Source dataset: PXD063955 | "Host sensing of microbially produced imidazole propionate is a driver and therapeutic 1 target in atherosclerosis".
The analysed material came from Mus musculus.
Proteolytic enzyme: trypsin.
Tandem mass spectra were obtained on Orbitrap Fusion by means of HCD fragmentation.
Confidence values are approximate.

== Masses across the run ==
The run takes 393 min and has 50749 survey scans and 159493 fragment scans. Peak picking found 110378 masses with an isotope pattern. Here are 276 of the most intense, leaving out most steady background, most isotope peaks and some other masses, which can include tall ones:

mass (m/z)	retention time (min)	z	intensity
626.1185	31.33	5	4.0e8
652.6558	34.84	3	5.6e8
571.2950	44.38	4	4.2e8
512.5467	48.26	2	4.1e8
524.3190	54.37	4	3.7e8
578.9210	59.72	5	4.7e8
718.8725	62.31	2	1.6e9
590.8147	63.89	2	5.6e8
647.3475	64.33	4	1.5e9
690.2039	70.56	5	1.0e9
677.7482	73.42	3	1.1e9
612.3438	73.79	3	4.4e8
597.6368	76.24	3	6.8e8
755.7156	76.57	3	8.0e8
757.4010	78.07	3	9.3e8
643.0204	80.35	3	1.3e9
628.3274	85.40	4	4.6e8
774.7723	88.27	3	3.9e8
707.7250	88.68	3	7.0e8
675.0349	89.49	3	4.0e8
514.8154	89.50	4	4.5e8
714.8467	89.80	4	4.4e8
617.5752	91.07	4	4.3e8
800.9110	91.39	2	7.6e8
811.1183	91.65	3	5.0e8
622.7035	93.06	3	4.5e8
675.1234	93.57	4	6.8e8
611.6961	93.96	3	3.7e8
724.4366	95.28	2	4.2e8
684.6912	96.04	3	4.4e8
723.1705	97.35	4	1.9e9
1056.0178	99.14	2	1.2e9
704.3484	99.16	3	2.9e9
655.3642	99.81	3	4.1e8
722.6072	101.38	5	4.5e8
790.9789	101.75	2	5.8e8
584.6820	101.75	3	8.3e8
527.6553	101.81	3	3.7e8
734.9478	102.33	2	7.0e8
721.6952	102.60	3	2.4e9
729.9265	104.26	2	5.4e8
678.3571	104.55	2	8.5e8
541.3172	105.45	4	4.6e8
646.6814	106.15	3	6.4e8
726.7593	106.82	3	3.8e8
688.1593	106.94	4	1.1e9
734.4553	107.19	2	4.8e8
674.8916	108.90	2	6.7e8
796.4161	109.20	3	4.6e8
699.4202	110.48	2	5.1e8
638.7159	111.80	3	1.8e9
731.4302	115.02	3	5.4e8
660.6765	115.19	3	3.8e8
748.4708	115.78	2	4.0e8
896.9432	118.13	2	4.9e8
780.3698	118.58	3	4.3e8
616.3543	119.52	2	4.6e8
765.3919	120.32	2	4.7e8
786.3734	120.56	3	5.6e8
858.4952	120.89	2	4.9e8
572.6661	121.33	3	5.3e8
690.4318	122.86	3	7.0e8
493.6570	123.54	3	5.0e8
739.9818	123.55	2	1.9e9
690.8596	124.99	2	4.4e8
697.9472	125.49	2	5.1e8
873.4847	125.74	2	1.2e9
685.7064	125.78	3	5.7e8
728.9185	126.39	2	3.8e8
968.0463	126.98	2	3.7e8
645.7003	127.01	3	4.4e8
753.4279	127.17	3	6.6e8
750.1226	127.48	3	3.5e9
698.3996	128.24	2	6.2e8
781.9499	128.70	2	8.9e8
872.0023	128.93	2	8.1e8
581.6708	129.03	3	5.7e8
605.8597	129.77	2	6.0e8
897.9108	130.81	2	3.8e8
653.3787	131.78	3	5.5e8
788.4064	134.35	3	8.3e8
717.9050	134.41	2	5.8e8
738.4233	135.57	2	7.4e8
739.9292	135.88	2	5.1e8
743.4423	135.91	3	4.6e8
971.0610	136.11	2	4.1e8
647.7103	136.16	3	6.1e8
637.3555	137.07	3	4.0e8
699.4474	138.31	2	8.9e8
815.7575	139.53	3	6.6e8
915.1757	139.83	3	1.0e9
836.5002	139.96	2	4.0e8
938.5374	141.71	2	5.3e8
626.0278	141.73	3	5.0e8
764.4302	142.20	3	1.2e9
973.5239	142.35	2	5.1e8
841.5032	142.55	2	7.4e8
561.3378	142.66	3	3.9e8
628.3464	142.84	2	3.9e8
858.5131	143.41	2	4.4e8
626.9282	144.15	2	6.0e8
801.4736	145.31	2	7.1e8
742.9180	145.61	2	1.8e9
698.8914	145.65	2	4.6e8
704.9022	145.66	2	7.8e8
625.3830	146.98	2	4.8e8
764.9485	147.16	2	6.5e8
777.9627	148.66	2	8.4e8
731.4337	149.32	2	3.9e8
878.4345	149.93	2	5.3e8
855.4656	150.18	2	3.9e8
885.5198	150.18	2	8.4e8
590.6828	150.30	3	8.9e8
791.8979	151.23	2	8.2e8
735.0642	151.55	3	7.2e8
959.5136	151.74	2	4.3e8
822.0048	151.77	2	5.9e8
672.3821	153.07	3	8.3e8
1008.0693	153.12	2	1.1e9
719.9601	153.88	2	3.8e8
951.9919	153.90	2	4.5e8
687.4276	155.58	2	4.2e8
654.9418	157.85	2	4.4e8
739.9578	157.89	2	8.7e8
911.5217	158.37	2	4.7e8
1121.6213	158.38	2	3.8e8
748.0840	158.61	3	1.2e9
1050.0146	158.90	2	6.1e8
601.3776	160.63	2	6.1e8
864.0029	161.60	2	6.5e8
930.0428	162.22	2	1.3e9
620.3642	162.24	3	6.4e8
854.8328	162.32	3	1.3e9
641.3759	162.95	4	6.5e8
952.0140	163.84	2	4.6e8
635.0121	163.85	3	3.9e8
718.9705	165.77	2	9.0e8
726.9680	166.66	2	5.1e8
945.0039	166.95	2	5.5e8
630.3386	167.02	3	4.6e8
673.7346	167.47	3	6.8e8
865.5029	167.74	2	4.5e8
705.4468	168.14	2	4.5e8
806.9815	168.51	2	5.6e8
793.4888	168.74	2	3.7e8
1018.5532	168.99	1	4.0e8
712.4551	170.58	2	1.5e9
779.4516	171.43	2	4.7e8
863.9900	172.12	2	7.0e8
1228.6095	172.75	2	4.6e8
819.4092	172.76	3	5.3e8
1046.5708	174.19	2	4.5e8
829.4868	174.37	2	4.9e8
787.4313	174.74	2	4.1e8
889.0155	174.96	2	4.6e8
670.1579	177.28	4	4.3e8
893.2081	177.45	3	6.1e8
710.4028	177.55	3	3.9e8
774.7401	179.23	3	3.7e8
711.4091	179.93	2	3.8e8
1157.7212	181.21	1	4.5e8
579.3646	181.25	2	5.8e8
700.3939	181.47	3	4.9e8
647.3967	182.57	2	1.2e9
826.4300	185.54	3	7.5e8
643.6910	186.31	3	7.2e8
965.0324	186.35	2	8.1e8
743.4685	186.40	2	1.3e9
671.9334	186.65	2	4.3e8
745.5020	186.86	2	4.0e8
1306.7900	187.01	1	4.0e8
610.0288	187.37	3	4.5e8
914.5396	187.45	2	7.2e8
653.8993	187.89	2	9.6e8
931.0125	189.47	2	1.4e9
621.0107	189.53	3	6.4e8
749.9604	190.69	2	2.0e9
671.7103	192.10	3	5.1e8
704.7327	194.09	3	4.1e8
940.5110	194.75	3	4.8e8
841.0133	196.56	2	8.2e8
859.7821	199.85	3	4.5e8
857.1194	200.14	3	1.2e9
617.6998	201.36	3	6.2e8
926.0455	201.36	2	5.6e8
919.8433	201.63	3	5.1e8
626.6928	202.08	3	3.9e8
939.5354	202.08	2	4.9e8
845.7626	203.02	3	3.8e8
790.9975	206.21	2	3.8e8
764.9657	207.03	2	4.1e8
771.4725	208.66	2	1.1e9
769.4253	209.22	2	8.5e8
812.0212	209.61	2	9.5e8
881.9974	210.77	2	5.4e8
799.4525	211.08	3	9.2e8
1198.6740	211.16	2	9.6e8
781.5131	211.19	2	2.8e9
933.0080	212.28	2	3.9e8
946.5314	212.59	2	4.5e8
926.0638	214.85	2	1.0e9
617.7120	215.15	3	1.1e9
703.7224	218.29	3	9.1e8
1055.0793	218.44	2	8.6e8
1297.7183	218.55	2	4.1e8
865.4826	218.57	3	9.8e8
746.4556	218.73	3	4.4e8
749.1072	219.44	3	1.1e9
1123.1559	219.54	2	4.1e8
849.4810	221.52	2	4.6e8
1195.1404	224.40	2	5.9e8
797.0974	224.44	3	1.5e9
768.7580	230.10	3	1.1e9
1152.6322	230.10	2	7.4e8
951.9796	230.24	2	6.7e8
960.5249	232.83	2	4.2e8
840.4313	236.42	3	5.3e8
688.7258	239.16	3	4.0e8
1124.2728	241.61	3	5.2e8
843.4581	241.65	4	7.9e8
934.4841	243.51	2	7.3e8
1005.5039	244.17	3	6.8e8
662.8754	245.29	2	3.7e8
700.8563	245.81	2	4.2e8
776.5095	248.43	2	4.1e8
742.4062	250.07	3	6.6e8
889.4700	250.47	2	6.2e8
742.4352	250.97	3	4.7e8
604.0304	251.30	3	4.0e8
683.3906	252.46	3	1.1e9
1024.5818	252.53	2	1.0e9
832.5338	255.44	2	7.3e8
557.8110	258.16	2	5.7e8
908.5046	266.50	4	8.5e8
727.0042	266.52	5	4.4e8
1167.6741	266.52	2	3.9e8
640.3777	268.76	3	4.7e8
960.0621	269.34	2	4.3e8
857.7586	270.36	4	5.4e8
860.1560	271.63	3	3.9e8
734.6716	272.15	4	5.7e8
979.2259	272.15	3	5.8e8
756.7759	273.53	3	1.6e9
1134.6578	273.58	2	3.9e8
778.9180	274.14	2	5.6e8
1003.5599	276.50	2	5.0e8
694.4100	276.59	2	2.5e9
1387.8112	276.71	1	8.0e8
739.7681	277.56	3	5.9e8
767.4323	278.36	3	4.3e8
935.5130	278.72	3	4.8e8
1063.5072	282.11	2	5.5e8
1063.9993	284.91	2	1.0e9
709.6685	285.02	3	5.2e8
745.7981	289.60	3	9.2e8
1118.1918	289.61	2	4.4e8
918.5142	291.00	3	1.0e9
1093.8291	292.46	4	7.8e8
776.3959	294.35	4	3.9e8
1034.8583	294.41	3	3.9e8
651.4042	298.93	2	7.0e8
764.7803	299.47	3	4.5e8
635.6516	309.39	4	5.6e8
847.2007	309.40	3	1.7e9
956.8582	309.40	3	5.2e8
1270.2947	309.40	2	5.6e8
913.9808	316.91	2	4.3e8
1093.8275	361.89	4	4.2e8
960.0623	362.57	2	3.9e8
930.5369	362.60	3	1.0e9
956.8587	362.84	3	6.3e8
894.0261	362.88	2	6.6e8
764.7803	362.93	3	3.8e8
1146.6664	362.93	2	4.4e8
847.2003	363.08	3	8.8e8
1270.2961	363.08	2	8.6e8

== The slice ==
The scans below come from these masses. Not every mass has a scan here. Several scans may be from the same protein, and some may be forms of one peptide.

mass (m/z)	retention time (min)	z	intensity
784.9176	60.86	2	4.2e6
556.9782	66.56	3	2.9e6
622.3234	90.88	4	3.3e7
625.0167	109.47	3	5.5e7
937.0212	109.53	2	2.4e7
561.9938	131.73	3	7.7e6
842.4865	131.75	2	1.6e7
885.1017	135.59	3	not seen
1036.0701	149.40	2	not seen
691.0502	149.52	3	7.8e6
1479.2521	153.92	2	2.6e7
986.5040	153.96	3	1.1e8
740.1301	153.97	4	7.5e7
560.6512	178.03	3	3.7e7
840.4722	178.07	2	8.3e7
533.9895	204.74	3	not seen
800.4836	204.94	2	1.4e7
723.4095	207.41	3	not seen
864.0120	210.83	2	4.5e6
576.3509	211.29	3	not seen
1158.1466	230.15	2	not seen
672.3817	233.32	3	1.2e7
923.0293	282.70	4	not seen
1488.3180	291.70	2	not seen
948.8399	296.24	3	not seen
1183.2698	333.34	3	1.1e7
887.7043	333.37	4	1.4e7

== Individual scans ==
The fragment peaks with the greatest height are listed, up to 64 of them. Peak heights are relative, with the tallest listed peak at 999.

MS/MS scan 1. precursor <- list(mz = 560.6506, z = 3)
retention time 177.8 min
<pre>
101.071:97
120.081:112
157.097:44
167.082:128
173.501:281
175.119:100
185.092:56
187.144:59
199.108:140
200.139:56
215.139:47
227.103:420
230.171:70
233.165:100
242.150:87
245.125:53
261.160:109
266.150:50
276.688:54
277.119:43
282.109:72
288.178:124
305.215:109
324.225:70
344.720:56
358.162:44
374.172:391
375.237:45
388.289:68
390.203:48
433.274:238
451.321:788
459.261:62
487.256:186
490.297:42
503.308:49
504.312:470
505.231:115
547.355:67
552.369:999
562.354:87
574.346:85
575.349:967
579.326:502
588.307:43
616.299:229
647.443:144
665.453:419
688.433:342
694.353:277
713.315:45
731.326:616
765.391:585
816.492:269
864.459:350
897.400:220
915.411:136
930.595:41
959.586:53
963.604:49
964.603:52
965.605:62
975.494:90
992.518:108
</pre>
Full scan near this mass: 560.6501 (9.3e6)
Fragment ions: 175.119 (y1 +R); 375.237 (y3 +IS); 579.326 (y5 +GF); 694.353 (y6 +D); 765.391 (y7 +A); 864.459 (y8 +V); 992.518 (y9 +Q); 433.274 (b1 +(tmtpro)-Q); 504.312 (b2 +A); 575.349 (b3 +A); 688.433 (b4 +L); 816.492 (b5 +Q); 245.125 (y2-17); 975.494 (y9-17); 547.355 (a3); 101.071 (Imm-Q); 120.081 (Imm-F); 305.215 (cleaved tag)
Plausible peptides:
* (tmtpro)-QAALQVADGFISR, 99%
From: Macrophage-capping protein (Capg, Q99LB4)

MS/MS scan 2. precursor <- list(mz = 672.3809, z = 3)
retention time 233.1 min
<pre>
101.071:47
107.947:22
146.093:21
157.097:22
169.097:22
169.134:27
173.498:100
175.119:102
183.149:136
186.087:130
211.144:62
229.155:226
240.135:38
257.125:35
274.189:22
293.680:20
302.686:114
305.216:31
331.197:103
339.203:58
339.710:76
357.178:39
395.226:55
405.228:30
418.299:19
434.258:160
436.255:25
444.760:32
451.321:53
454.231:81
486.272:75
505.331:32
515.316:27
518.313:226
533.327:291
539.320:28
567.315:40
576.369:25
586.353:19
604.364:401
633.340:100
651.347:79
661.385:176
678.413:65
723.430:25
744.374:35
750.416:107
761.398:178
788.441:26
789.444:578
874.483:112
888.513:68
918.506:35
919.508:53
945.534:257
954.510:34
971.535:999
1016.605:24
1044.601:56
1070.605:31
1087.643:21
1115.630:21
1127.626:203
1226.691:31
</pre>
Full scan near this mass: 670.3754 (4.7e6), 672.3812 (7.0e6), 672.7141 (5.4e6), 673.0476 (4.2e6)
Fragment ions: 175.119 (y1 +R); 274.189 (y2 +V); 405.228 (y3 +M); 518.313 (y4 +L); 633.340 (y5 +D); 761.398 (y6 +Q); 874.483 (y7 +L); 971.535 (y8 +P); 486.272 (y8^2+); 1070.605 (y9 +V); 1127.626 (y10 +G); 1226.691 (y11 +V); 434.258 (b1 +(tmtpro)-E); 533.327 (b2 +V); 604.364 (b3 +A); 661.385 (b4 +G); 789.444 (b5 +Q); 888.513 (b6 +V); 945.534 (b7 +G); 1044.601 (b8 +V); 744.374 (y6-17); 954.510 (y8-17); 515.316 (b2-18); 586.353 (b3-18); 505.331 (a2); 576.369 (a3); 1016.605 (a8); 157.097 (int VG); 183.149 (int PL-28); 186.087 (int GQ); 211.144 (int PL); 257.125 (int AGQ); 339.203 (int PLQ); 357.178 (int LQD); 454.231 (int PLQD); 567.315 (int PLQDL); 101.071 (Imm-Q); 305.216 (cleaved tag)
Plausible peptides:
* (tmtpro)-EVAGQVGVPLQDLMVR, 99%
From: Aspartyl aminopeptidase (Dnpep, Q9Z2W0)

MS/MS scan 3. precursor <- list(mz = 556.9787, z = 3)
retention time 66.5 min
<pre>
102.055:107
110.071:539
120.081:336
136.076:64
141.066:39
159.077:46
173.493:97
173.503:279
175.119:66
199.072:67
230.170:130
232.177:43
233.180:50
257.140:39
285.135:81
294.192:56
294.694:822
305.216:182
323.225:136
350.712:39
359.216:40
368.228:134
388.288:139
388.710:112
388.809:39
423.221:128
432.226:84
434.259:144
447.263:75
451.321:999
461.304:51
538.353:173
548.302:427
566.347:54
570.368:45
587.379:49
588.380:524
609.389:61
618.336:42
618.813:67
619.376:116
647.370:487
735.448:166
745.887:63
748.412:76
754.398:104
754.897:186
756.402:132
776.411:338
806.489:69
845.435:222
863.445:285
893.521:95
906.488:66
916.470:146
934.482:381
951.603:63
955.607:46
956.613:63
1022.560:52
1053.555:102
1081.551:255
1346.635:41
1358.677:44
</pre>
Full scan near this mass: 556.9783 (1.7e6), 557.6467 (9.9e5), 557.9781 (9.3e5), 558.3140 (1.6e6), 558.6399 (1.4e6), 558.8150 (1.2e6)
Fragment ions: 451.321 (y1 +K(tmtpro)); 588.380 (y2 +H); 294.694 (y2^2+); 735.448 (y3 +F); 368.228 (y3^2+); 806.489 (y4 +A); 893.521 (y5 +S); 447.263 (y5^2+); 1022.560 (y6 +E); 618.336 (y9^2+ +GGV); 434.259 (b1 +(tmtpro)-E); 548.302 (b3 +GG); 647.370 (b4 +V); 776.411 (b5 +E); 863.445 (b6 +S); 934.482 (b7 +A); 1081.551 (b8 +F); 570.368 (y2-18); 845.435 (b6-18); 916.470 (b7-18); 619.376 (a4); 748.412 (a5); 906.488 (a7); 1053.555 (a8); 141.066 (int SA-18); 159.077 (int SA); 257.140 (int FH-28); 285.135 (int FH); 102.055 (Imm-E); 110.071 (Imm-H); 120.081 (Imm-F); 305.216 (cleaved tag)
Plausible peptides:
* (tmtpro)-EGGVESAFHK(tmtpro), 99%
From: Macrophage-capping protein (Capg, Q99LB4)

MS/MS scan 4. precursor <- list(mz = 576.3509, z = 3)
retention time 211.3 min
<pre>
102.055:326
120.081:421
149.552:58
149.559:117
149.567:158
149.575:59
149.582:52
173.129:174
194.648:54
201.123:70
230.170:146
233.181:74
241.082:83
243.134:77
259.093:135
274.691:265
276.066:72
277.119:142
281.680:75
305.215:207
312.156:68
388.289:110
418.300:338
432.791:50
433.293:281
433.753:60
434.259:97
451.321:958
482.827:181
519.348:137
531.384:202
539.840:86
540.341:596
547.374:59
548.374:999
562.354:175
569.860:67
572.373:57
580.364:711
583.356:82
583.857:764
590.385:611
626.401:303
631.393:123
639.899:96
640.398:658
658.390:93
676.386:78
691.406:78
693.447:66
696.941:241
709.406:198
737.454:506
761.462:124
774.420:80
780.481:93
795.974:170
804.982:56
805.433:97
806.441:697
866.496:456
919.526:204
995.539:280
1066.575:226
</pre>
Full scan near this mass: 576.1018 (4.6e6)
Fragment ions: 451.321 (y1 +K(tmtpro)); 548.374 (y2 +P); 274.691 (y2^2+); 418.300 (b1 +(tmtpro)-L); 519.348 (b2 +T); 590.385 (b3 +A); 737.454 (b4 +F); 866.496 (b5 +E); 995.539 (b6 +E); 1066.575 (b7 +A); 572.373 (b3-18); 102.055 (Imm-E); 120.081 (Imm-F); 305.215 (cleaved tag)
Plausible peptides:
* (tmtpro)-LTAFEEAIPK(tmtpro), 90%
From: Aspartyl aminopeptidase (Dnpep, Q9Z2W0)

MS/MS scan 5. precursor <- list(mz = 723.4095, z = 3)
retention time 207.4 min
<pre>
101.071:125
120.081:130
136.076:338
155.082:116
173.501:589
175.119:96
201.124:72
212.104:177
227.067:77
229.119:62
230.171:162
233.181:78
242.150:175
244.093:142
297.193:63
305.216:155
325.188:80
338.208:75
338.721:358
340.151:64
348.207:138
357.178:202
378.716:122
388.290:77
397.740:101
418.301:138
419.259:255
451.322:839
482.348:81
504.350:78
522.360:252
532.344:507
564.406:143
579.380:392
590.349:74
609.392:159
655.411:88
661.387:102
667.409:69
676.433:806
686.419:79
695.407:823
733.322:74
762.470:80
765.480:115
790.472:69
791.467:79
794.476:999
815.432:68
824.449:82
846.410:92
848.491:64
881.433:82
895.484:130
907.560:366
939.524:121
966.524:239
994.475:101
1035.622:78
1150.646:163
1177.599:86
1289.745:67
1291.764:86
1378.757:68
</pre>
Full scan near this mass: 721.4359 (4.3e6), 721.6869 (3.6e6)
Fragment ions: 451.322 (y1 +K(tmtpro)); 522.360 (y2 +A); 579.380 (y3 +G); 676.433 (y4 +P); 338.721 (y4^2+); 790.472 (y5 +N); 419.259 (b1 +(tmtpro)-N); 532.344 (b2 +I); 695.407 (b3 +Y); 794.476 (b4 +V); 907.560 (b5 +L); 1035.622 (b6 +Q); 1150.646 (b7 +D); 1378.757 (b9 +LD); 504.350 (a2); 667.409 (a3); 155.082 (int PG); 201.124 (int DL-28); 212.104 (int NP); 229.119 (int DL); 242.150 (int LQ); 244.093 (int QD); 357.178 (int LQD); 101.071 (Imm-Q); 136.076 (Imm-Y); 305.216 (cleaved tag)
Plausible peptides:
* (tmtpro)-NIYVLQDLDNPGAK(tmtpro), 99%
From: X-ray repair cross-complementing protein 6 (Xrcc6, P23475)

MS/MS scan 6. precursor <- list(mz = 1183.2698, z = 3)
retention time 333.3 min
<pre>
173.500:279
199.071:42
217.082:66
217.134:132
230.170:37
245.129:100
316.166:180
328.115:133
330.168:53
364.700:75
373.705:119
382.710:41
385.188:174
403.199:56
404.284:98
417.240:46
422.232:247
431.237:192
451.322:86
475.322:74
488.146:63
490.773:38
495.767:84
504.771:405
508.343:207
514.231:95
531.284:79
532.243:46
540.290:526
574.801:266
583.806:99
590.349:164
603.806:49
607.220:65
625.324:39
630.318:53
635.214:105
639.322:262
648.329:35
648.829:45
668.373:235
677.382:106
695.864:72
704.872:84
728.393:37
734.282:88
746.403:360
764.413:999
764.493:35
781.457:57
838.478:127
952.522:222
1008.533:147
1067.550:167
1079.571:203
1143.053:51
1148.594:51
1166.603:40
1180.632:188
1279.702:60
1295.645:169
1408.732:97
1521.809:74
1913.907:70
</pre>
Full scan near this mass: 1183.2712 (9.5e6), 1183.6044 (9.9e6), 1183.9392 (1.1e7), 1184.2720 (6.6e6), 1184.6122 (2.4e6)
Fragment ions: 451.322 (y1 +K(tmtpro)); 508.343 (y2 +G); 668.373 (y3 +C(cam)); 781.457 (y4 +L); 838.478 (y5 +G); 952.522 (y6 +N); 1067.550 (y7 +D); 1180.632 (y8 +L); 1279.702 (y9 +V); 1913.907 (y14); 404.284 (b1 +(tmtpro)-V); 475.322 (b2 +A); 590.349 (b3 +D); 677.382 (b4 +S); 764.413 (b5 +S); 1008.533 (b7 +PF); 1079.571 (b8 +A); 1166.603 (b9 +S); 1295.645 (b10 +E); 1408.732 (b11 +L); 1521.809 (b12 +L); 746.403 (b5-18); 1148.594 (b9-18); 199.071 (int SE-18); 217.082 (int SE); 217.134 (int PF-28); 245.129 (int PF); 316.166 (int PFA); 328.115 (int PDD); 330.168 (int SEL); 403.199 (int SPFA); 488.146 (int PDDC(cam)); 532.243 (int PFASE); 635.214 (int PDDC(cam)F); 734.282 (int PDDC(cam)FV)
Plausible peptides:
* (tmtpro)-VADSSPFASELLIPDDC(cam)FVLDNGLC(cam)GK(tmtpro), 99%
From: Macrophage-capping protein (Capg, Q99LB4)

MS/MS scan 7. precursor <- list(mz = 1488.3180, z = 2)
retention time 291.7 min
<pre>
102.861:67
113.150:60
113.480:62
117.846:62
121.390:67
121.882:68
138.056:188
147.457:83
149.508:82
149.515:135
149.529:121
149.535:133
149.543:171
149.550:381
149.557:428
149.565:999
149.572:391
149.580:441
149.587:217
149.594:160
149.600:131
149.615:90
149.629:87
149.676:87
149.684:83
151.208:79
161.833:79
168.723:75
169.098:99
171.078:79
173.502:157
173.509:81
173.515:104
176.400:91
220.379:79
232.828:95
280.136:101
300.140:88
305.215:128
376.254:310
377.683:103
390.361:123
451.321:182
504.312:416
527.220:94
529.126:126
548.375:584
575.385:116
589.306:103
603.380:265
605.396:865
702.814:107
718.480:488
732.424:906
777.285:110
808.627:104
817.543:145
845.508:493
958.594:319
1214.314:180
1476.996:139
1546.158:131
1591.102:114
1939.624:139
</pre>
Fragment ions: 451.321 (y1 +K(tmtpro)); 548.375 (y2 +P); 605.396 (y3 +G); 718.480 (y4 +L); 817.543 (y5 +V); 376.254 (b1 +(tmtpro)-A); 504.312 (b2 +Q); 603.380 (b3 +V); 732.424 (b4 +E); 845.508 (b5 +I); 958.594 (b6 +I); 575.385 (a3); 305.215 (cleaved tag)
Plausible peptides:
* (tmtpro)-AQVEIITDGEEPAEMIQVLGPK(tmtpro), 99%
From: Macrophage-capping protein (Capg, Q99LB4)

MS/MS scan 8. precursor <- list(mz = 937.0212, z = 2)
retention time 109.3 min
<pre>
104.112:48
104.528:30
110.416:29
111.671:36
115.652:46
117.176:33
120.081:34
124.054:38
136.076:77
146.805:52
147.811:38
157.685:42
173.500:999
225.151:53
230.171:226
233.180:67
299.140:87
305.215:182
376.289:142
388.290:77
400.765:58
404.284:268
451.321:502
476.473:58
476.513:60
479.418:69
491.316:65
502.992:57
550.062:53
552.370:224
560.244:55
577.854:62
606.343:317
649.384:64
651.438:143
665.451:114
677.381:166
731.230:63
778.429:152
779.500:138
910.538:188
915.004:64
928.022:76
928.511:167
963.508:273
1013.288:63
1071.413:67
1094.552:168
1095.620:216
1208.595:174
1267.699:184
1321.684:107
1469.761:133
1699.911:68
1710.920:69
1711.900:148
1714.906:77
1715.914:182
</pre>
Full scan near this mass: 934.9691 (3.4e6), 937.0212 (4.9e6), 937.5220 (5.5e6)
Fragment ions: 451.321 (y1 +K(tmtpro)); 552.370 (y2 +T); 665.451 (y3 +L); 779.500 (y4 +N); 910.538 (y5 +M); 1095.620 (y7 +GQ); 1267.699 (y9 +AT); 1469.761 (y11 +SD); 404.284 (b1 +(tmtpro)-V); 491.316 (b2 +S); 606.343 (b3 +D); 677.381 (b4 +A); 778.429 (b5 +T); 963.508 (b7 +GQ); 1094.552 (b8 +M); 1208.595 (b9 +N); 1321.684 (b10 +L); 376.289 (a1); 649.384 (a4); 928.022 (p-18^2+); 928.511 (p-17^2+); 305.215 (cleaved tag)
Plausible peptides:
* (tmtpro)-VSDATGQMNLTK(tmtpro), 99%
From: Macrophage-capping protein (Capg, Q99LB4)

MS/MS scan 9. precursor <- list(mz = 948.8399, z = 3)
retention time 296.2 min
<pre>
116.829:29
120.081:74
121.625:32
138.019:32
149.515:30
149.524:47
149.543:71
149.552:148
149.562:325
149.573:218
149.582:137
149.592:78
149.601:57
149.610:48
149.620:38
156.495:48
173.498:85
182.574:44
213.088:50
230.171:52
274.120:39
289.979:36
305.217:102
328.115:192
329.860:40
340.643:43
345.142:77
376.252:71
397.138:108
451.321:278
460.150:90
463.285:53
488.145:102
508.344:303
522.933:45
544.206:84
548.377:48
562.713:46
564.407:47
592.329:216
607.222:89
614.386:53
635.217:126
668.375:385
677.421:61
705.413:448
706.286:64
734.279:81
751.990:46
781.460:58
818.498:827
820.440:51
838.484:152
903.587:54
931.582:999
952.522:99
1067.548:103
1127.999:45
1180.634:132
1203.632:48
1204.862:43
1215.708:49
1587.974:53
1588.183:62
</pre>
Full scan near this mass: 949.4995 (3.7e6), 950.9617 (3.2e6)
Compared with scan 6, this peptide measures about 703.29 Da lighter. The peaks in common include scan 6's y1, y2, y3, y4, y5, y6, y7 and y8.
Fragment ions: 451.321 (y1 +K(tmtpro)); 508.344 (y2 +G); 668.375 (y3 +C(cam)); 781.460 (y4 +L); 838.484 (y5 +G); 952.522 (y6 +N); 1067.548 (y7 +D); 1180.634 (y8 +L); 376.252 (b1 +(tmtpro)-A); 463.285 (b2 +S); 592.329 (b3 +E); 705.413 (b4 +L); 818.498 (b5 +L); 931.582 (b6 +I); 677.421 (a4); 903.587 (a6); 213.088 (int PD); 328.115 (int PDD); 488.145 (int PDDC(cam)); 635.217 (int PDDC(cam)F); 734.279 (int PDDC(cam)FV); 120.081 (Imm-F); 305.217 (cleaved tag)
Plausible peptides:
* (tmtpro)-ASELLIPDDC(cam)FVLDNGLC(cam)GK(tmtpro), 90%
From: Macrophage-capping protein (Capg, Q99LB4)

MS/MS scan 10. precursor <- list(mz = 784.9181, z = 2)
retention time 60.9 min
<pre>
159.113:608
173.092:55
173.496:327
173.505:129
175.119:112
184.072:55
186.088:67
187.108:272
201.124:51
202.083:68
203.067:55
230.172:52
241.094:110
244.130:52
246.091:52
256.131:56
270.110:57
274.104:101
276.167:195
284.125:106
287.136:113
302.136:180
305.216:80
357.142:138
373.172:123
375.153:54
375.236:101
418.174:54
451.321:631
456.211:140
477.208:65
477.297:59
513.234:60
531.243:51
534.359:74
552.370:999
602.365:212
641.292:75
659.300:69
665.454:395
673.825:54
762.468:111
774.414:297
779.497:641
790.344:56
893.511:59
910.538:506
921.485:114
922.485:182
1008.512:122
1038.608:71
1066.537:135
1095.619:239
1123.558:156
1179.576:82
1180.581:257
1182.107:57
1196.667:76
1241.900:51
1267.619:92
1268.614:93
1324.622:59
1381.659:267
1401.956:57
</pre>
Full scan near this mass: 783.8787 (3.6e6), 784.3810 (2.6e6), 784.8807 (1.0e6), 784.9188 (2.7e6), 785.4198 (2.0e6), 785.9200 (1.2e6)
Compared with scan 8, the neutral mass is about 304.21 Da lighter. Shared peaks include scan 8's y1, y2, y3, y4, y5 and y7. Moved by the same mass: scan 8's b2 to 187.108, b3 to 302.136, b4 to 373.172, b7 to 659.300, b8 to 790.344.
Fragment ions: 451.321 (y1 +K(tmtpro)); 552.370 (y2 +T); 665.454 (y3 +L); 779.497 (y4 +N); 910.538 (y5 +M); 1095.619 (y7 +GQ); 1196.667 (y8 +T); 187.108 (b2 +VS); 302.136 (b3 +D); 373.172 (b4 +A); 531.243 (b6 +TG); 659.300 (b7 +Q); 790.344 (b8 +M); 534.359 (y2-18); 762.468 (y4-17); 893.511 (y5-17); 284.125 (b3-18); 456.211 (b5-18); 513.234 (b6-18); 641.292 (b7-18); 159.113 (a2); 173.092 (int AT); 186.088 (int GQ); 203.067 (int SD); 246.091 (int MN); 274.104 (int SDA); 287.136 (int TGQ); 375.153 (int SDAT); 418.174 (int TGQM); 305.216 (cleaved tag)
Plausible peptides:
* VSDATGQMNLTK(tmtpro), 99%
From: Macrophage-capping protein (Capg, Q99LB4)

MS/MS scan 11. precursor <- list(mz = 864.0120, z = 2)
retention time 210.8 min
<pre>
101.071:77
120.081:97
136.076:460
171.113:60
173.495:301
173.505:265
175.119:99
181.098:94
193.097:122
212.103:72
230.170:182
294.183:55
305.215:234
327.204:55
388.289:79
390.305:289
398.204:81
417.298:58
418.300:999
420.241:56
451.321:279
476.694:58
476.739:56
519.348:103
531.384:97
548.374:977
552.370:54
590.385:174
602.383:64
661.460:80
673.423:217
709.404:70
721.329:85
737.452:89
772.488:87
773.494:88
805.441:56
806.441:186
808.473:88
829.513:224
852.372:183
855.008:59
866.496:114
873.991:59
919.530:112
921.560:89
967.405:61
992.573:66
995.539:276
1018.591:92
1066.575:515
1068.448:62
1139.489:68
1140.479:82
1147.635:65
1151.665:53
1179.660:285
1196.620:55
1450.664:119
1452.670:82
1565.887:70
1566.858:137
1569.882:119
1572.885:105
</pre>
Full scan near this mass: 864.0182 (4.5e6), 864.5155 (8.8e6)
The same neutral mass as scan 4, at another charge and at about the same time. The peaks in common include scan 4's b2, b3, b4, b5, b6, b7, y1 and y2.
Fragment ions: 451.321 (y1 +K(tmtpro)); 548.374 (y2 +P); 661.460 (y3 +I); 418.300 (b1 +(tmtpro)-L); 519.348 (b2 +T); 590.385 (b3 +A); 737.452 (b4 +F); 866.496 (b5 +E); 995.539 (b6 +E); 1066.575 (b7 +A); 1179.660 (b8 +I); 390.305 (a1); 1151.665 (a8); 855.008 (p-18^2+); 120.081 (Imm-F); 305.215 (cleaved tag)
Plausible peptides:
* (tmtpro)-LTAFEEAIPK(tmtpro), 99%
From: Aspartyl aminopeptidase (Dnpep, Q9Z2W0)

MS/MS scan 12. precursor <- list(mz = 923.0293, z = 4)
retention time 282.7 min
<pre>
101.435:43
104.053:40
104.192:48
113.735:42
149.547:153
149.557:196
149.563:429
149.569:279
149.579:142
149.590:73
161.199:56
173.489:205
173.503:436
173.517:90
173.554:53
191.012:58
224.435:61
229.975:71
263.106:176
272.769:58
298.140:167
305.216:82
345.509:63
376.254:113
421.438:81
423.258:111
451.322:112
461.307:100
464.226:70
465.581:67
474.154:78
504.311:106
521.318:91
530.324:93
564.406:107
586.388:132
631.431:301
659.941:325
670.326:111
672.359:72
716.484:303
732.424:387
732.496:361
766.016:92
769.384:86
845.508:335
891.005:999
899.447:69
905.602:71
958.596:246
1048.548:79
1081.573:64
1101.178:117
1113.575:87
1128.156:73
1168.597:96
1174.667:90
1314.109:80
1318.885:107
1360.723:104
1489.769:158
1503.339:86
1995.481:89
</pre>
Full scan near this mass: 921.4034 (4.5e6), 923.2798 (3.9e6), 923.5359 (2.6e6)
Compared with scan 7, the neutral mass is about 713.47 Da heavier. Recurring here: that scan's b1, b2, b4, b5, b6 and y1. Moved by the same mass: that scan's y3 to 1318.885 (y7 here).
Fragment ions: 451.322 (y1 +K(tmtpro)); 564.406 (y2 +L); 732.496 (y4 +PA); 631.431 (y6^2+ +PK(tmtpro)); 1318.885 (y7 +G); 659.941 (y7^2+); 716.484 (y8^2+ +L); 766.016 (y9^2+ +V); 376.254 (b1 +(tmtpro)-A); 504.311 (b2 +Q); 732.424 (b4 +VE); 845.508 (b5 +I); 958.596 (b6 +I); 1174.667 (b8 +TD); 1360.723 (b10 +GE); 1489.769 (b11 +E); 298.140 (int EPA); 670.326 (int PAEMIQ); 104.053 (Imm-M); 305.216 (cleaved tag)
Plausible peptides:
* (tmtpro)-AQVEIITDGEEPAEMIQVLGPK(tmtpro)PALK(tmtpro), 99%
From: Macrophage-capping protein (Capg, Q99LB4)

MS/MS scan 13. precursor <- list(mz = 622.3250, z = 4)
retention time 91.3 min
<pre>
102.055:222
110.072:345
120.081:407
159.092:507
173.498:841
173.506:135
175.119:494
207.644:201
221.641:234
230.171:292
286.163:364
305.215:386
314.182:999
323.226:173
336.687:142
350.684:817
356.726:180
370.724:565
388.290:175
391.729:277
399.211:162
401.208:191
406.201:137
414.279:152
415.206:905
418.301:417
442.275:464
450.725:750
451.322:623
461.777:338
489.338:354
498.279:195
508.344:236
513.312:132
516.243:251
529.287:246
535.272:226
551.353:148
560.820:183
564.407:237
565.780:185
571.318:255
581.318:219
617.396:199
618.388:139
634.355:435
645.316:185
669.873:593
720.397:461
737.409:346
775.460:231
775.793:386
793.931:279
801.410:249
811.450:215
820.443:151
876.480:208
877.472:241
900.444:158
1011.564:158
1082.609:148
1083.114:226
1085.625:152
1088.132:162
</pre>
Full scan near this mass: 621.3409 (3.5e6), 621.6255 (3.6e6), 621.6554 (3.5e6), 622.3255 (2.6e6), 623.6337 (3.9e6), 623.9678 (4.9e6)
Fragment ions: 175.119 (y1 +R); 516.243 (y4 +PED); 560.820 (y7^2+ +TAK(tmtpro)); 634.355 (y8^2+ +F); 669.873 (y9^2+ +A); 720.397 (y10^2+ +T); 793.931 (y11^2+ +F); 442.275 (b1 +(tmtpro)-H); 221.641 (b1^2+); 571.318 (b2 +E); 286.163 (b2^2+); 350.684 (b3^2+ +E); 415.206 (b4^2+ +E); 900.444 (b5 +A); 450.725 (b5^2+); 820.443 (y12-18^2+); 406.201 (b4-18^2+); 565.780 (b7-18^2+); 414.279 (a1); 102.055 (Imm-E); 110.072 (Imm-H); 120.081 (Imm-F); 305.215 (cleaved tag)
Plausible peptides:
* (tmtpro)-HEEEAFTAFTAK(tmtpro)PEDR, 99%
From: Small ribosomal subunit protein mS34 (Mrps34, Q9JIK9)

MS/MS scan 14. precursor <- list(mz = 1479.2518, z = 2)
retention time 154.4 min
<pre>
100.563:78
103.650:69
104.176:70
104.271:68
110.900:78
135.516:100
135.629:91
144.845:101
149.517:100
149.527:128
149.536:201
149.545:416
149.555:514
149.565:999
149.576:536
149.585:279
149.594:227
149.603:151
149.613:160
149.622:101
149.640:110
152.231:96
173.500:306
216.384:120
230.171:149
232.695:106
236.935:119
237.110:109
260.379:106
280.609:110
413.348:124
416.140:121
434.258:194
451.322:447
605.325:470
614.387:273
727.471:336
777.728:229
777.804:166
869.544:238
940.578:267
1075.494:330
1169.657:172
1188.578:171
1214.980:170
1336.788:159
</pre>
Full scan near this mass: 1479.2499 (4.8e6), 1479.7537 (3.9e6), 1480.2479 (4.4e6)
Fragment ions: 451.322 (y1 +K(tmtpro)); 614.387 (y2 +Y); 727.471 (y3 +L); 869.544 (y5 +AA); 940.578 (y6 +A); 434.258 (b1 +(tmtpro)-E); 605.325 (b3 +GN); 1075.494 (b7); 1188.578 (b8 +I)
Plausible peptides:
* (tmtpro)-EGNPEEDITADQTNAQAAALYK(tmtpro), 90%
From: Macrophage-capping protein (Capg, Q99LB4)

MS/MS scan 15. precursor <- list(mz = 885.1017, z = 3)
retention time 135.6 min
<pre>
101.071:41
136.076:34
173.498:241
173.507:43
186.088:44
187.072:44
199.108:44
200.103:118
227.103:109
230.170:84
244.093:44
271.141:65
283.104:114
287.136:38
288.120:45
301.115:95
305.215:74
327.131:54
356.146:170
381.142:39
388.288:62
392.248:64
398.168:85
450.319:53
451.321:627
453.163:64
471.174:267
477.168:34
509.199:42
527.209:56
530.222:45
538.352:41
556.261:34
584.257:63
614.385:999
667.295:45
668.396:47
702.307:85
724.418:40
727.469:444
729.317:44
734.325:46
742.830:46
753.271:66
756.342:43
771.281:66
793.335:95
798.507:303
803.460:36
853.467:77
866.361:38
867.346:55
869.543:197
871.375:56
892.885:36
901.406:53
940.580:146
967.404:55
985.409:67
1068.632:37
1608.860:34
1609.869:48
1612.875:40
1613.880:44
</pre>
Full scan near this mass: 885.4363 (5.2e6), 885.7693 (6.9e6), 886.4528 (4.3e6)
Relative to scan 14, this peptide measures about 304.21 Da lighter. Recurring here: scan 14's y1, y2, y3, y5 and y6. Shifted by that mass: that scan's b3 to 301.115, b7 to 771.281.
Fragment ions: 451.321 (y1 +K(tmtpro)); 614.385 (y2 +Y); 727.469 (y3 +L); 798.507 (y4 +A); 869.543 (y5 +A); 940.580 (y6 +A); 1068.632 (y7 +Q); 187.072 (b2 +EG); 301.115 (b3 +N); 398.168 (b4 +P); 527.209 (b5 +E); 771.281 (b7 +ED); 985.409 (b9 +IT); 283.104 (b3-18); 381.142 (b4-17); 509.199 (b5-18); 753.271 (b7-18); 866.361 (b8-18); 867.346 (b8-17); 967.404 (b9-18); 186.088 (int NA); 199.108 (int PE-28); 200.103 (int AQ); 227.103 (int PE); 244.093 (int DQ); 271.141 (int AQA); 287.136 (int TNA); 288.120 (int TAD); 356.146 (int PEE); 471.174 (int PEED); 584.257 (int PEEDI); 101.071 (Imm-Q); 136.076 (Imm-Y); 305.215 (cleaved tag)
Plausible peptides:
* EGNPEEDITADQTNAQAAALYK(tmtpro), 99%
From: Macrophage-capping protein (Capg, Q99LB4)

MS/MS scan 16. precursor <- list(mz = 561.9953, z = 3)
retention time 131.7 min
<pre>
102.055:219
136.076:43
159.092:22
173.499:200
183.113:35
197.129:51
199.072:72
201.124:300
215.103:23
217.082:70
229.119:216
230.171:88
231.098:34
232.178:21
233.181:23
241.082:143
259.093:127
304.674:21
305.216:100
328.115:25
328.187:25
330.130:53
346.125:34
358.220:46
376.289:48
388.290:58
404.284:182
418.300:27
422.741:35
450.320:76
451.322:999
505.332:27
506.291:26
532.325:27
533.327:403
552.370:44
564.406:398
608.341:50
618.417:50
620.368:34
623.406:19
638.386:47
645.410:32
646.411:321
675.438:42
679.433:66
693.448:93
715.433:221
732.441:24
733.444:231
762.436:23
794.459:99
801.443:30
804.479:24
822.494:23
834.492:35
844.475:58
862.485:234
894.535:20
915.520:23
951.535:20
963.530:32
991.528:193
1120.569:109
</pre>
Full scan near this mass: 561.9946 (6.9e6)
Fragment ions: 451.322 (y1 +K(tmtpro)); 564.406 (y2 +L); 693.448 (y3 +E); 822.494 (y4 +E); 951.535 (y5 +E); 404.284 (b1 +(tmtpro)-V); 533.327 (b2 +E); 646.411 (b3 +L); 733.444 (b4 +S); 862.485 (b5 +E); 991.528 (b6 +E); 1120.569 (b7 +E); 675.438 (y3-18); 804.479 (y4-18); 715.433 (b4-18); 844.475 (b5-18); 376.289 (a1); 505.332 (a2); 618.417 (a3); 834.492 (a5); 963.530 (a6); 183.113 (int LS-18); 199.072 (int SE-18); 201.124 (int LS); 217.082 (int SE); 231.098 (int EE-28); 241.082 (int EE-18); 259.093 (int EE); 328.115 (int SEE-18); 346.125 (int SEE); 102.055 (Imm-E); 305.216 (cleaved tag)
Plausible peptides:
* (tmtpro)-VELSEEELK(tmtpro), 99%
From: X-ray repair cross-complementing protein 6 (Xrcc6, P23475)

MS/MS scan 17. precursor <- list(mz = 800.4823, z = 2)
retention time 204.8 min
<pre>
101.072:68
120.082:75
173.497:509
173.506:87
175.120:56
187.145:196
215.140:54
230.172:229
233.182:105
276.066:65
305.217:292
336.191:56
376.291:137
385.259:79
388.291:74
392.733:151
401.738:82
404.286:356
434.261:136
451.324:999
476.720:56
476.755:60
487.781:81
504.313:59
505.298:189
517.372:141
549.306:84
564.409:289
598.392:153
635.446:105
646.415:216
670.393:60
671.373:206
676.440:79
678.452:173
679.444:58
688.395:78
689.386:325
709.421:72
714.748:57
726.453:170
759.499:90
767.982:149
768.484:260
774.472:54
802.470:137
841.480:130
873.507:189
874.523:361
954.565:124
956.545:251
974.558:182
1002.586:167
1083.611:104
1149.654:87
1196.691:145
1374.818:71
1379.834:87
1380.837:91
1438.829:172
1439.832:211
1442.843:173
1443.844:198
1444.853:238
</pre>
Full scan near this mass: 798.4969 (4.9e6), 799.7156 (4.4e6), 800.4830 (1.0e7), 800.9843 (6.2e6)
Fragment ions: 451.324 (y1 +K(tmtpro)); 598.392 (y2 +F); 726.453 (y3 +Q); 841.480 (y4 +D); 954.565 (y5 +L); 1083.611 (y6 +E); 1196.691 (y7 +L); 404.286 (b1 +(tmtpro)-V); 517.372 (b2 +L); 646.415 (b3 +E); 759.499 (b4 +L); 874.523 (b5 +D); 1002.586 (b6 +Q); 1149.654 (b7 +F); 709.421 (y3-17); 376.291 (a1); 101.072 (Imm-Q); 120.082 (Imm-F); 305.217 (cleaved tag)
Plausible peptides:
* (tmtpro)-VLELDQFK(tmtpro), 99%
From: X-ray repair cross-complementing protein 6 (Xrcc6, P23475)

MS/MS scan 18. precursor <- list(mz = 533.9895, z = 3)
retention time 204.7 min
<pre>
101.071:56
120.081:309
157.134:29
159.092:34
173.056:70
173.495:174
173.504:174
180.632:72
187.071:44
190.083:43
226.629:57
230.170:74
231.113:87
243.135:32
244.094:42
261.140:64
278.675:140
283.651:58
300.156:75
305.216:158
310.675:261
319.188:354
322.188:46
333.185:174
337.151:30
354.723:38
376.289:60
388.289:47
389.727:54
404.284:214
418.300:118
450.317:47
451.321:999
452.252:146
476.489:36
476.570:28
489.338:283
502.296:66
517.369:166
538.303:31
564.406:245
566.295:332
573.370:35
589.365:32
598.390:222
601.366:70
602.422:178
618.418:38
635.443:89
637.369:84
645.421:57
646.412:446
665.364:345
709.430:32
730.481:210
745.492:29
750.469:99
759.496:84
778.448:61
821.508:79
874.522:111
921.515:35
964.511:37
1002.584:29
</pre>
The same neutral mass as scan 17, at another charge and at about the same time. The peaks in common include that scan's b1, b2, b3, b4, b5, b6, y1 and y2.
Fragment ions: 451.321 (y1 +K(tmtpro)); 598.390 (y2 +F); 404.284 (b1 +(tmtpro)-V); 517.369 (b2 +L); 646.412 (b3 +E); 759.496 (b4 +L); 874.522 (b5 +D); 1002.584 (b6 +Q); 709.430 (y3-17); 376.289 (a1); 618.418 (a3); 101.071 (Imm-Q); 120.081 (Imm-F); 305.216 (cleaved tag)
Plausible peptides:
* (tmtpro)-VLELDQFK(tmtpro), 95%
From: X-ray repair cross-complementing protein 6 (Xrcc6, P23475)
Probably mixed in: (tmtpro)-M(ox)NVLADALK(tmtpro), charge 3, m/z 533.65; its peaks: 564.406 (y2); 566.295 (b2); 635.443 (y3); 665.364 (b3); 750.469 (y4); 778.448 (b4); 821.508 (y5); 964.511 (b6)

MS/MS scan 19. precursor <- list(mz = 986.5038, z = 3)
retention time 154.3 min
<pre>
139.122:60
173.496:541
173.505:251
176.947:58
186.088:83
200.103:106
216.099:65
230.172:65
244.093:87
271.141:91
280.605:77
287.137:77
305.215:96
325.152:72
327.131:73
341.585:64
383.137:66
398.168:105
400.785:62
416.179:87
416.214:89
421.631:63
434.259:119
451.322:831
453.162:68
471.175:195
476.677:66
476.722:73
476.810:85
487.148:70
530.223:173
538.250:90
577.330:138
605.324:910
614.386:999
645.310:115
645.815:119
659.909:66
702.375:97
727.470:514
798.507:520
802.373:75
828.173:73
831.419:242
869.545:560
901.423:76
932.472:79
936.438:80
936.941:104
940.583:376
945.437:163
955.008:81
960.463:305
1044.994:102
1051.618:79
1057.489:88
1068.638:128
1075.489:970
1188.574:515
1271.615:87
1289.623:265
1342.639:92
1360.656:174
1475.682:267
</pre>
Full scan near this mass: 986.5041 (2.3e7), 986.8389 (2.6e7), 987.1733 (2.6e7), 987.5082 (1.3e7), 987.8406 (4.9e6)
The same neutral mass as scan 14, in a different charge state and at about the same time. The peaks in common include that scan's b3, b7, b8, y1, y2, y3, y5 and y6.
Fragment ions: 451.322 (y1 +K(tmtpro)); 614.386 (y2 +Y); 727.470 (y3 +L); 798.507 (y4 +A); 869.545 (y5 +A); 940.583 (y6 +A); 1068.638 (y7 +Q); 434.259 (b1 +(tmtpro)-E); 605.324 (b3 +GN); 702.375 (b4 +P); 831.419 (b5 +E); 960.463 (b6 +E); 1075.489 (b7 +D); 1188.574 (b8 +I); 1289.623 (b9 +T); 1360.656 (b10 +A); 1475.682 (b11 +D); 1051.618 (y7-17); 1057.489 (b7-18); 1271.615 (b9-18); 1342.639 (b10-18); 577.330 (a3); 932.472 (a6); 186.088 (int NA); 200.103 (int AQ); 216.099 (int TN); 244.093 (int DQ); 271.141 (int AQA); 287.137 (int TNA); 398.168 (int GNPE); 416.179 (int TADQ); 471.175 (int PEED); 305.215 (cleaved tag)
Plausible peptides:
* (tmtpro)-EGNPEEDITADQTNAQAAALYK(tmtpro), 99%
From: Macrophage-capping protein (Capg, Q99LB4)

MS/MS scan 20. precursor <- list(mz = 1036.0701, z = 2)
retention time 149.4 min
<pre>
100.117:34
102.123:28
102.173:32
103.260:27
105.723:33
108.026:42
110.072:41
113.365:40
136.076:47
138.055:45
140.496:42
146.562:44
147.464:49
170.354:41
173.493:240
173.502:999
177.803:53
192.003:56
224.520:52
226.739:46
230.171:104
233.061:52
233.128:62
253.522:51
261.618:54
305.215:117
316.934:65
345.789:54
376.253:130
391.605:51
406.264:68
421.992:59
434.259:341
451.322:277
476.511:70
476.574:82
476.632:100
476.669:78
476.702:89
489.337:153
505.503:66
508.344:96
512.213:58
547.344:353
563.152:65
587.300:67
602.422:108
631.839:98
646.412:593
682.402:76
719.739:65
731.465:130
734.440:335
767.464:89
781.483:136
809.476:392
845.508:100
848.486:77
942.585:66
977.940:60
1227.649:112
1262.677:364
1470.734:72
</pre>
Fragment ions: 451.322 (y1 +K(tmtpro)); 508.344 (y2 +G); 734.440 (y4 +PE); 848.486 (y5 +N); 1262.677 (y9); 631.839 (y9^2+); 434.259 (b1 +(tmtpro)-E); 547.344 (b2 +L); 646.412 (b3 +V); 809.476 (b4 +Y); 406.264 (a1); 781.483 (a4); 136.076 (Imm-Y); 305.215 (cleaved tag)
Plausible peptides:
* (tmtpro)-ELVYPPGYNPEGK(tmtpro), 99%
From: X-ray repair cross-complementing protein 6 (Xrcc6, P23475)

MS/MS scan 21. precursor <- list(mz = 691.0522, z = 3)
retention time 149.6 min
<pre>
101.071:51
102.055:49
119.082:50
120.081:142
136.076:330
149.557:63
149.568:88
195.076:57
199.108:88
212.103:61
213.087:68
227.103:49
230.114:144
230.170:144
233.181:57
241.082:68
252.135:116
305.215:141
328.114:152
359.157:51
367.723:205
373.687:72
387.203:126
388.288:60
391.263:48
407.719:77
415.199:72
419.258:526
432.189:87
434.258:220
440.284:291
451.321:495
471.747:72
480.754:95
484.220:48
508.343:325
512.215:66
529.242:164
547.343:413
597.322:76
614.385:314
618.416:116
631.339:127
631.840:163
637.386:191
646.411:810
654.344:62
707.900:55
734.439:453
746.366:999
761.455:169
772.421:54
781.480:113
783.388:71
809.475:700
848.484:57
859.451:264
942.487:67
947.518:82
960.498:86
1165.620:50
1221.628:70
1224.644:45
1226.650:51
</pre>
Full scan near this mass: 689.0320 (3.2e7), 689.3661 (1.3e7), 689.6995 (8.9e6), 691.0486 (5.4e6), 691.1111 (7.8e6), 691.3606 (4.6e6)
Same neutral mass as scan 20, at another charge and at about the same time. Shared peaks include scan 20's b2, b3, b4, y1, y2, y4, y5 and y9^2+.
Fragment ions: 451.321 (y1 +K(tmtpro)); 508.343 (y2 +G); 637.386 (y3 +E); 734.439 (y4 +P); 367.723 (y4^2+); 848.484 (y5 +N); 1165.620 (y8 +PGY); 631.840 (y9^2+ +P); 434.258 (b1 +(tmtpro)-E); 547.343 (b2 +L); 646.411 (b3 +V); 809.475 (b4 +Y); 618.416 (a3); 781.480 (a4); 199.108 (int PE-28); 212.103 (int NP); 227.103 (int PE); 252.135 (int PPG); 415.199 (int YPPG); 432.189 (int PGYN); 529.242 (int PPGYN); 102.055 (Imm-E); 136.076 (Imm-Y); 305.215 (cleaved tag)
Plausible peptides:
* (tmtpro)-ELVYPPGYNPEGK(tmtpro), 99%
From: X-ray repair cross-complementing protein 6 (Xrcc6, P23475)

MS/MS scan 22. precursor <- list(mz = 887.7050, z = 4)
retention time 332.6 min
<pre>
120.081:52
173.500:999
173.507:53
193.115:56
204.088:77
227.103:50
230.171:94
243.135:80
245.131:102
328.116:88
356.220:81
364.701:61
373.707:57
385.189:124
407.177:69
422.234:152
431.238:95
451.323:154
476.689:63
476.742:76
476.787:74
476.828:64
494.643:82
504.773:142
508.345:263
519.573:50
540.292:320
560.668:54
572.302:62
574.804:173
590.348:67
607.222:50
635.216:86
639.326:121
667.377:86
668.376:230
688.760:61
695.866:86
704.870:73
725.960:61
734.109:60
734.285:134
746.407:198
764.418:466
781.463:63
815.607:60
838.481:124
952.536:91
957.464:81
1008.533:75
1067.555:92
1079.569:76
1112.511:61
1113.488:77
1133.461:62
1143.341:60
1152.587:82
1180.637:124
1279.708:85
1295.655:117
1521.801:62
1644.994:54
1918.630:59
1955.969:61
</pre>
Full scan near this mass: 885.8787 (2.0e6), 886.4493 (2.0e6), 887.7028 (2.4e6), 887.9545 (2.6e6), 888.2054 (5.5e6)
The same neutral mass as scan 6, in a different charge state. The peaks in common include that scan's y2, y3, y4, y5, y6, y7, y8 and y9.
Fragment ions: 451.323 (y1 +K(tmtpro)); 508.345 (y2 +G); 668.376 (y3 +C(cam)); 781.463 (y4 +L); 838.481 (y5 +G); 952.536 (y6 +N); 1067.555 (y7 +D); 1180.637 (y8 +L); 1279.708 (y9 +V); 957.464 (y14^2+); 590.348 (b3 +(tmtpro)-VAD); 764.418 (b5 +SS); 1008.533 (b7 +PF); 1079.569 (b8 +A); 1295.655 (b10 +SE); 746.407 (b5-18); 328.116 (int PDD); 356.220 (int ELL); 407.177 (int C(cam)FV); 635.216 (int PDDC(cam)F); 734.285 (int PDDC(cam)FV); 120.081 (Imm-F)
Plausible peptides:
* (tmtpro)-VADSSPFASELLIPDDC(cam)FVLDNGLC(cam)GK(tmtpro), 99%
From: Macrophage-capping protein (Capg, Q99LB4)

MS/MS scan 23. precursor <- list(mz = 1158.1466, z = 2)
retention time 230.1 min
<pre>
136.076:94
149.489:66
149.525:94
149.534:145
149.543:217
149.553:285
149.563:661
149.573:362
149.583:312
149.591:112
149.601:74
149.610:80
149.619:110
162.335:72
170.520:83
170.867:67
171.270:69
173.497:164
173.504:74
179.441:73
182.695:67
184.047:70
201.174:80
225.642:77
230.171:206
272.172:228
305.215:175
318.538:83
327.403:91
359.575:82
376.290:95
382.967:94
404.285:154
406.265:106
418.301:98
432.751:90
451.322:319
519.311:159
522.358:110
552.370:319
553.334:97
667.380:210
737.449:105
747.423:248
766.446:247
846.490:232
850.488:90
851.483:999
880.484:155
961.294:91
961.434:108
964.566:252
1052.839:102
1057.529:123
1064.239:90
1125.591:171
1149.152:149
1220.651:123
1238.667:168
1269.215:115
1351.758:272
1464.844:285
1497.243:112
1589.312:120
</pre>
Fragment ions: 451.322 (y1 +K(tmtpro)); 552.370 (y2 +T); 851.483 (y5 +PSD); 964.566 (y6 +L); 406.265 (b1 +(tmtpro)-T); 553.334 (b2 +F); 667.380 (b3 +N); 766.446 (b4 +V); 880.484 (b5 +N); 1125.591 (b8 +TGS); 1238.667 (b9 +L); 1351.758 (b10 +L); 1464.844 (b11 +L); 1149.152 (p-18^2+); 305.215 (cleaved tag)
Plausible peptides:
* (tmtpro)-TFNVNTGSLLLPSDTK(tmtpro), 90%
From: X-ray repair cross-complementing protein 6 (Xrcc6, P23475)

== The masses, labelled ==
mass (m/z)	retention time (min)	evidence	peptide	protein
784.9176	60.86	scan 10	VSDATGQMNLTK(tmtpro)	Capg
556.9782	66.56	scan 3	(tmtpro)-EGGVESAFHK(tmtpro)	Capg
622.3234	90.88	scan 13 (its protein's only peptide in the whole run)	(tmtpro)-HEEEAFTAFTAK(tmtpro)PEDR	Mrps34 (rests on one peptide)
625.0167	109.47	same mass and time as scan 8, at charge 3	(tmtpro)-VSDATGQMNLTK(tmtpro)	Capg
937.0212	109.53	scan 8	(tmtpro)-VSDATGQMNLTK(tmtpro)	Capg
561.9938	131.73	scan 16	(tmtpro)-VELSEEELK(tmtpro)	Xrcc6
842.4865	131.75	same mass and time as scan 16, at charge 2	(tmtpro)-VELSEEELK(tmtpro)	Xrcc6
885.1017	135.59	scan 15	EGNPEEDITADQTNAQAAALYK(tmtpro)	Capg
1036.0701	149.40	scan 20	(tmtpro)-ELVYPPGYNPEGK(tmtpro)	Xrcc6
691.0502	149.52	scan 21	(tmtpro)-ELVYPPGYNPEGK(tmtpro)	Xrcc6
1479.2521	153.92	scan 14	(tmtpro)-EGNPEEDITADQTNAQAAALYK(tmtpro)	Capg
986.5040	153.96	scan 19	(tmtpro)-EGNPEEDITADQTNAQAAALYK(tmtpro)	Capg
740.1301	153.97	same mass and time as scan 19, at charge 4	(tmtpro)-EGNPEEDITADQTNAQAAALYK(tmtpro)	Capg
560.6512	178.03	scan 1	(tmtpro)-QAALQVADGFISR	Capg
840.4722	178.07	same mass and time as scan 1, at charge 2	(tmtpro)-QAALQVADGFISR	Capg
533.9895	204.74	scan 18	(tmtpro)-VLELDQFK(tmtpro)	Xrcc6
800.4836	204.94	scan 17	(tmtpro)-VLELDQFK(tmtpro)	Xrcc6
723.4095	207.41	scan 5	(tmtpro)-NIYVLQDLDNPGAK(tmtpro)	Xrcc6
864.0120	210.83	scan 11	(tmtpro)-LTAFEEAIPK(tmtpro)	Dnpep
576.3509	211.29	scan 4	(tmtpro)-LTAFEEAIPK(tmtpro)	Dnpep
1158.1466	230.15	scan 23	(tmtpro)-TFNVNTGSLLLPSDTK(tmtpro)	Xrcc6
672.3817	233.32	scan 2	(tmtpro)-EVAGQVGVPLQDLMVR	Dnpep
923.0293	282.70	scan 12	(tmtpro)-AQVEIITDGEEPAEMIQVLGPK(tmtpro)PALK(tmtpro)	Capg
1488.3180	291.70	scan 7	(tmtpro)-AQVEIITDGEEPAEMIQVLGPK(tmtpro)	Capg
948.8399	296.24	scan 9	(tmtpro)-ASELLIPDDC(cam)FVLDNGLC(cam)GK(tmtpro)	Capg
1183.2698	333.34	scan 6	(tmtpro)-VADSSPFASELLIPDDC(cam)FVLDNGLC(cam)GK(tmtpro)	Capg
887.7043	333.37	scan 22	(tmtpro)-VADSSPFASELLIPDDC(cam)FVLDNGLC(cam)GK(tmtpro)	Capg

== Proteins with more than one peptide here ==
- Scans 1, 3, 6, 7, 8, 9, 10, 12, 14, 15, 19 and 22: 8 peptides of Macrophage-capping protein (Capg, Q99LB4). These scans cover residues 118-127, 207-293 and 308-320 of its 349 residues.
- Scans 2, 4 and 11: 2 peptides of Aspartyl aminopeptidase (Dnpep, Q9Z2W0). These scans cover residues 328-337 and 391-406 of its 473 residues.
- Scans 5, 16, 17, 18, 20, 21 and 23: 5 peptides of X-ray repair cross-complementing protein 6 (Xrcc6, P23475). These scans cover residues 99-112, 114-121, 300-315, 525-537 and 555-563 of its 608 residues.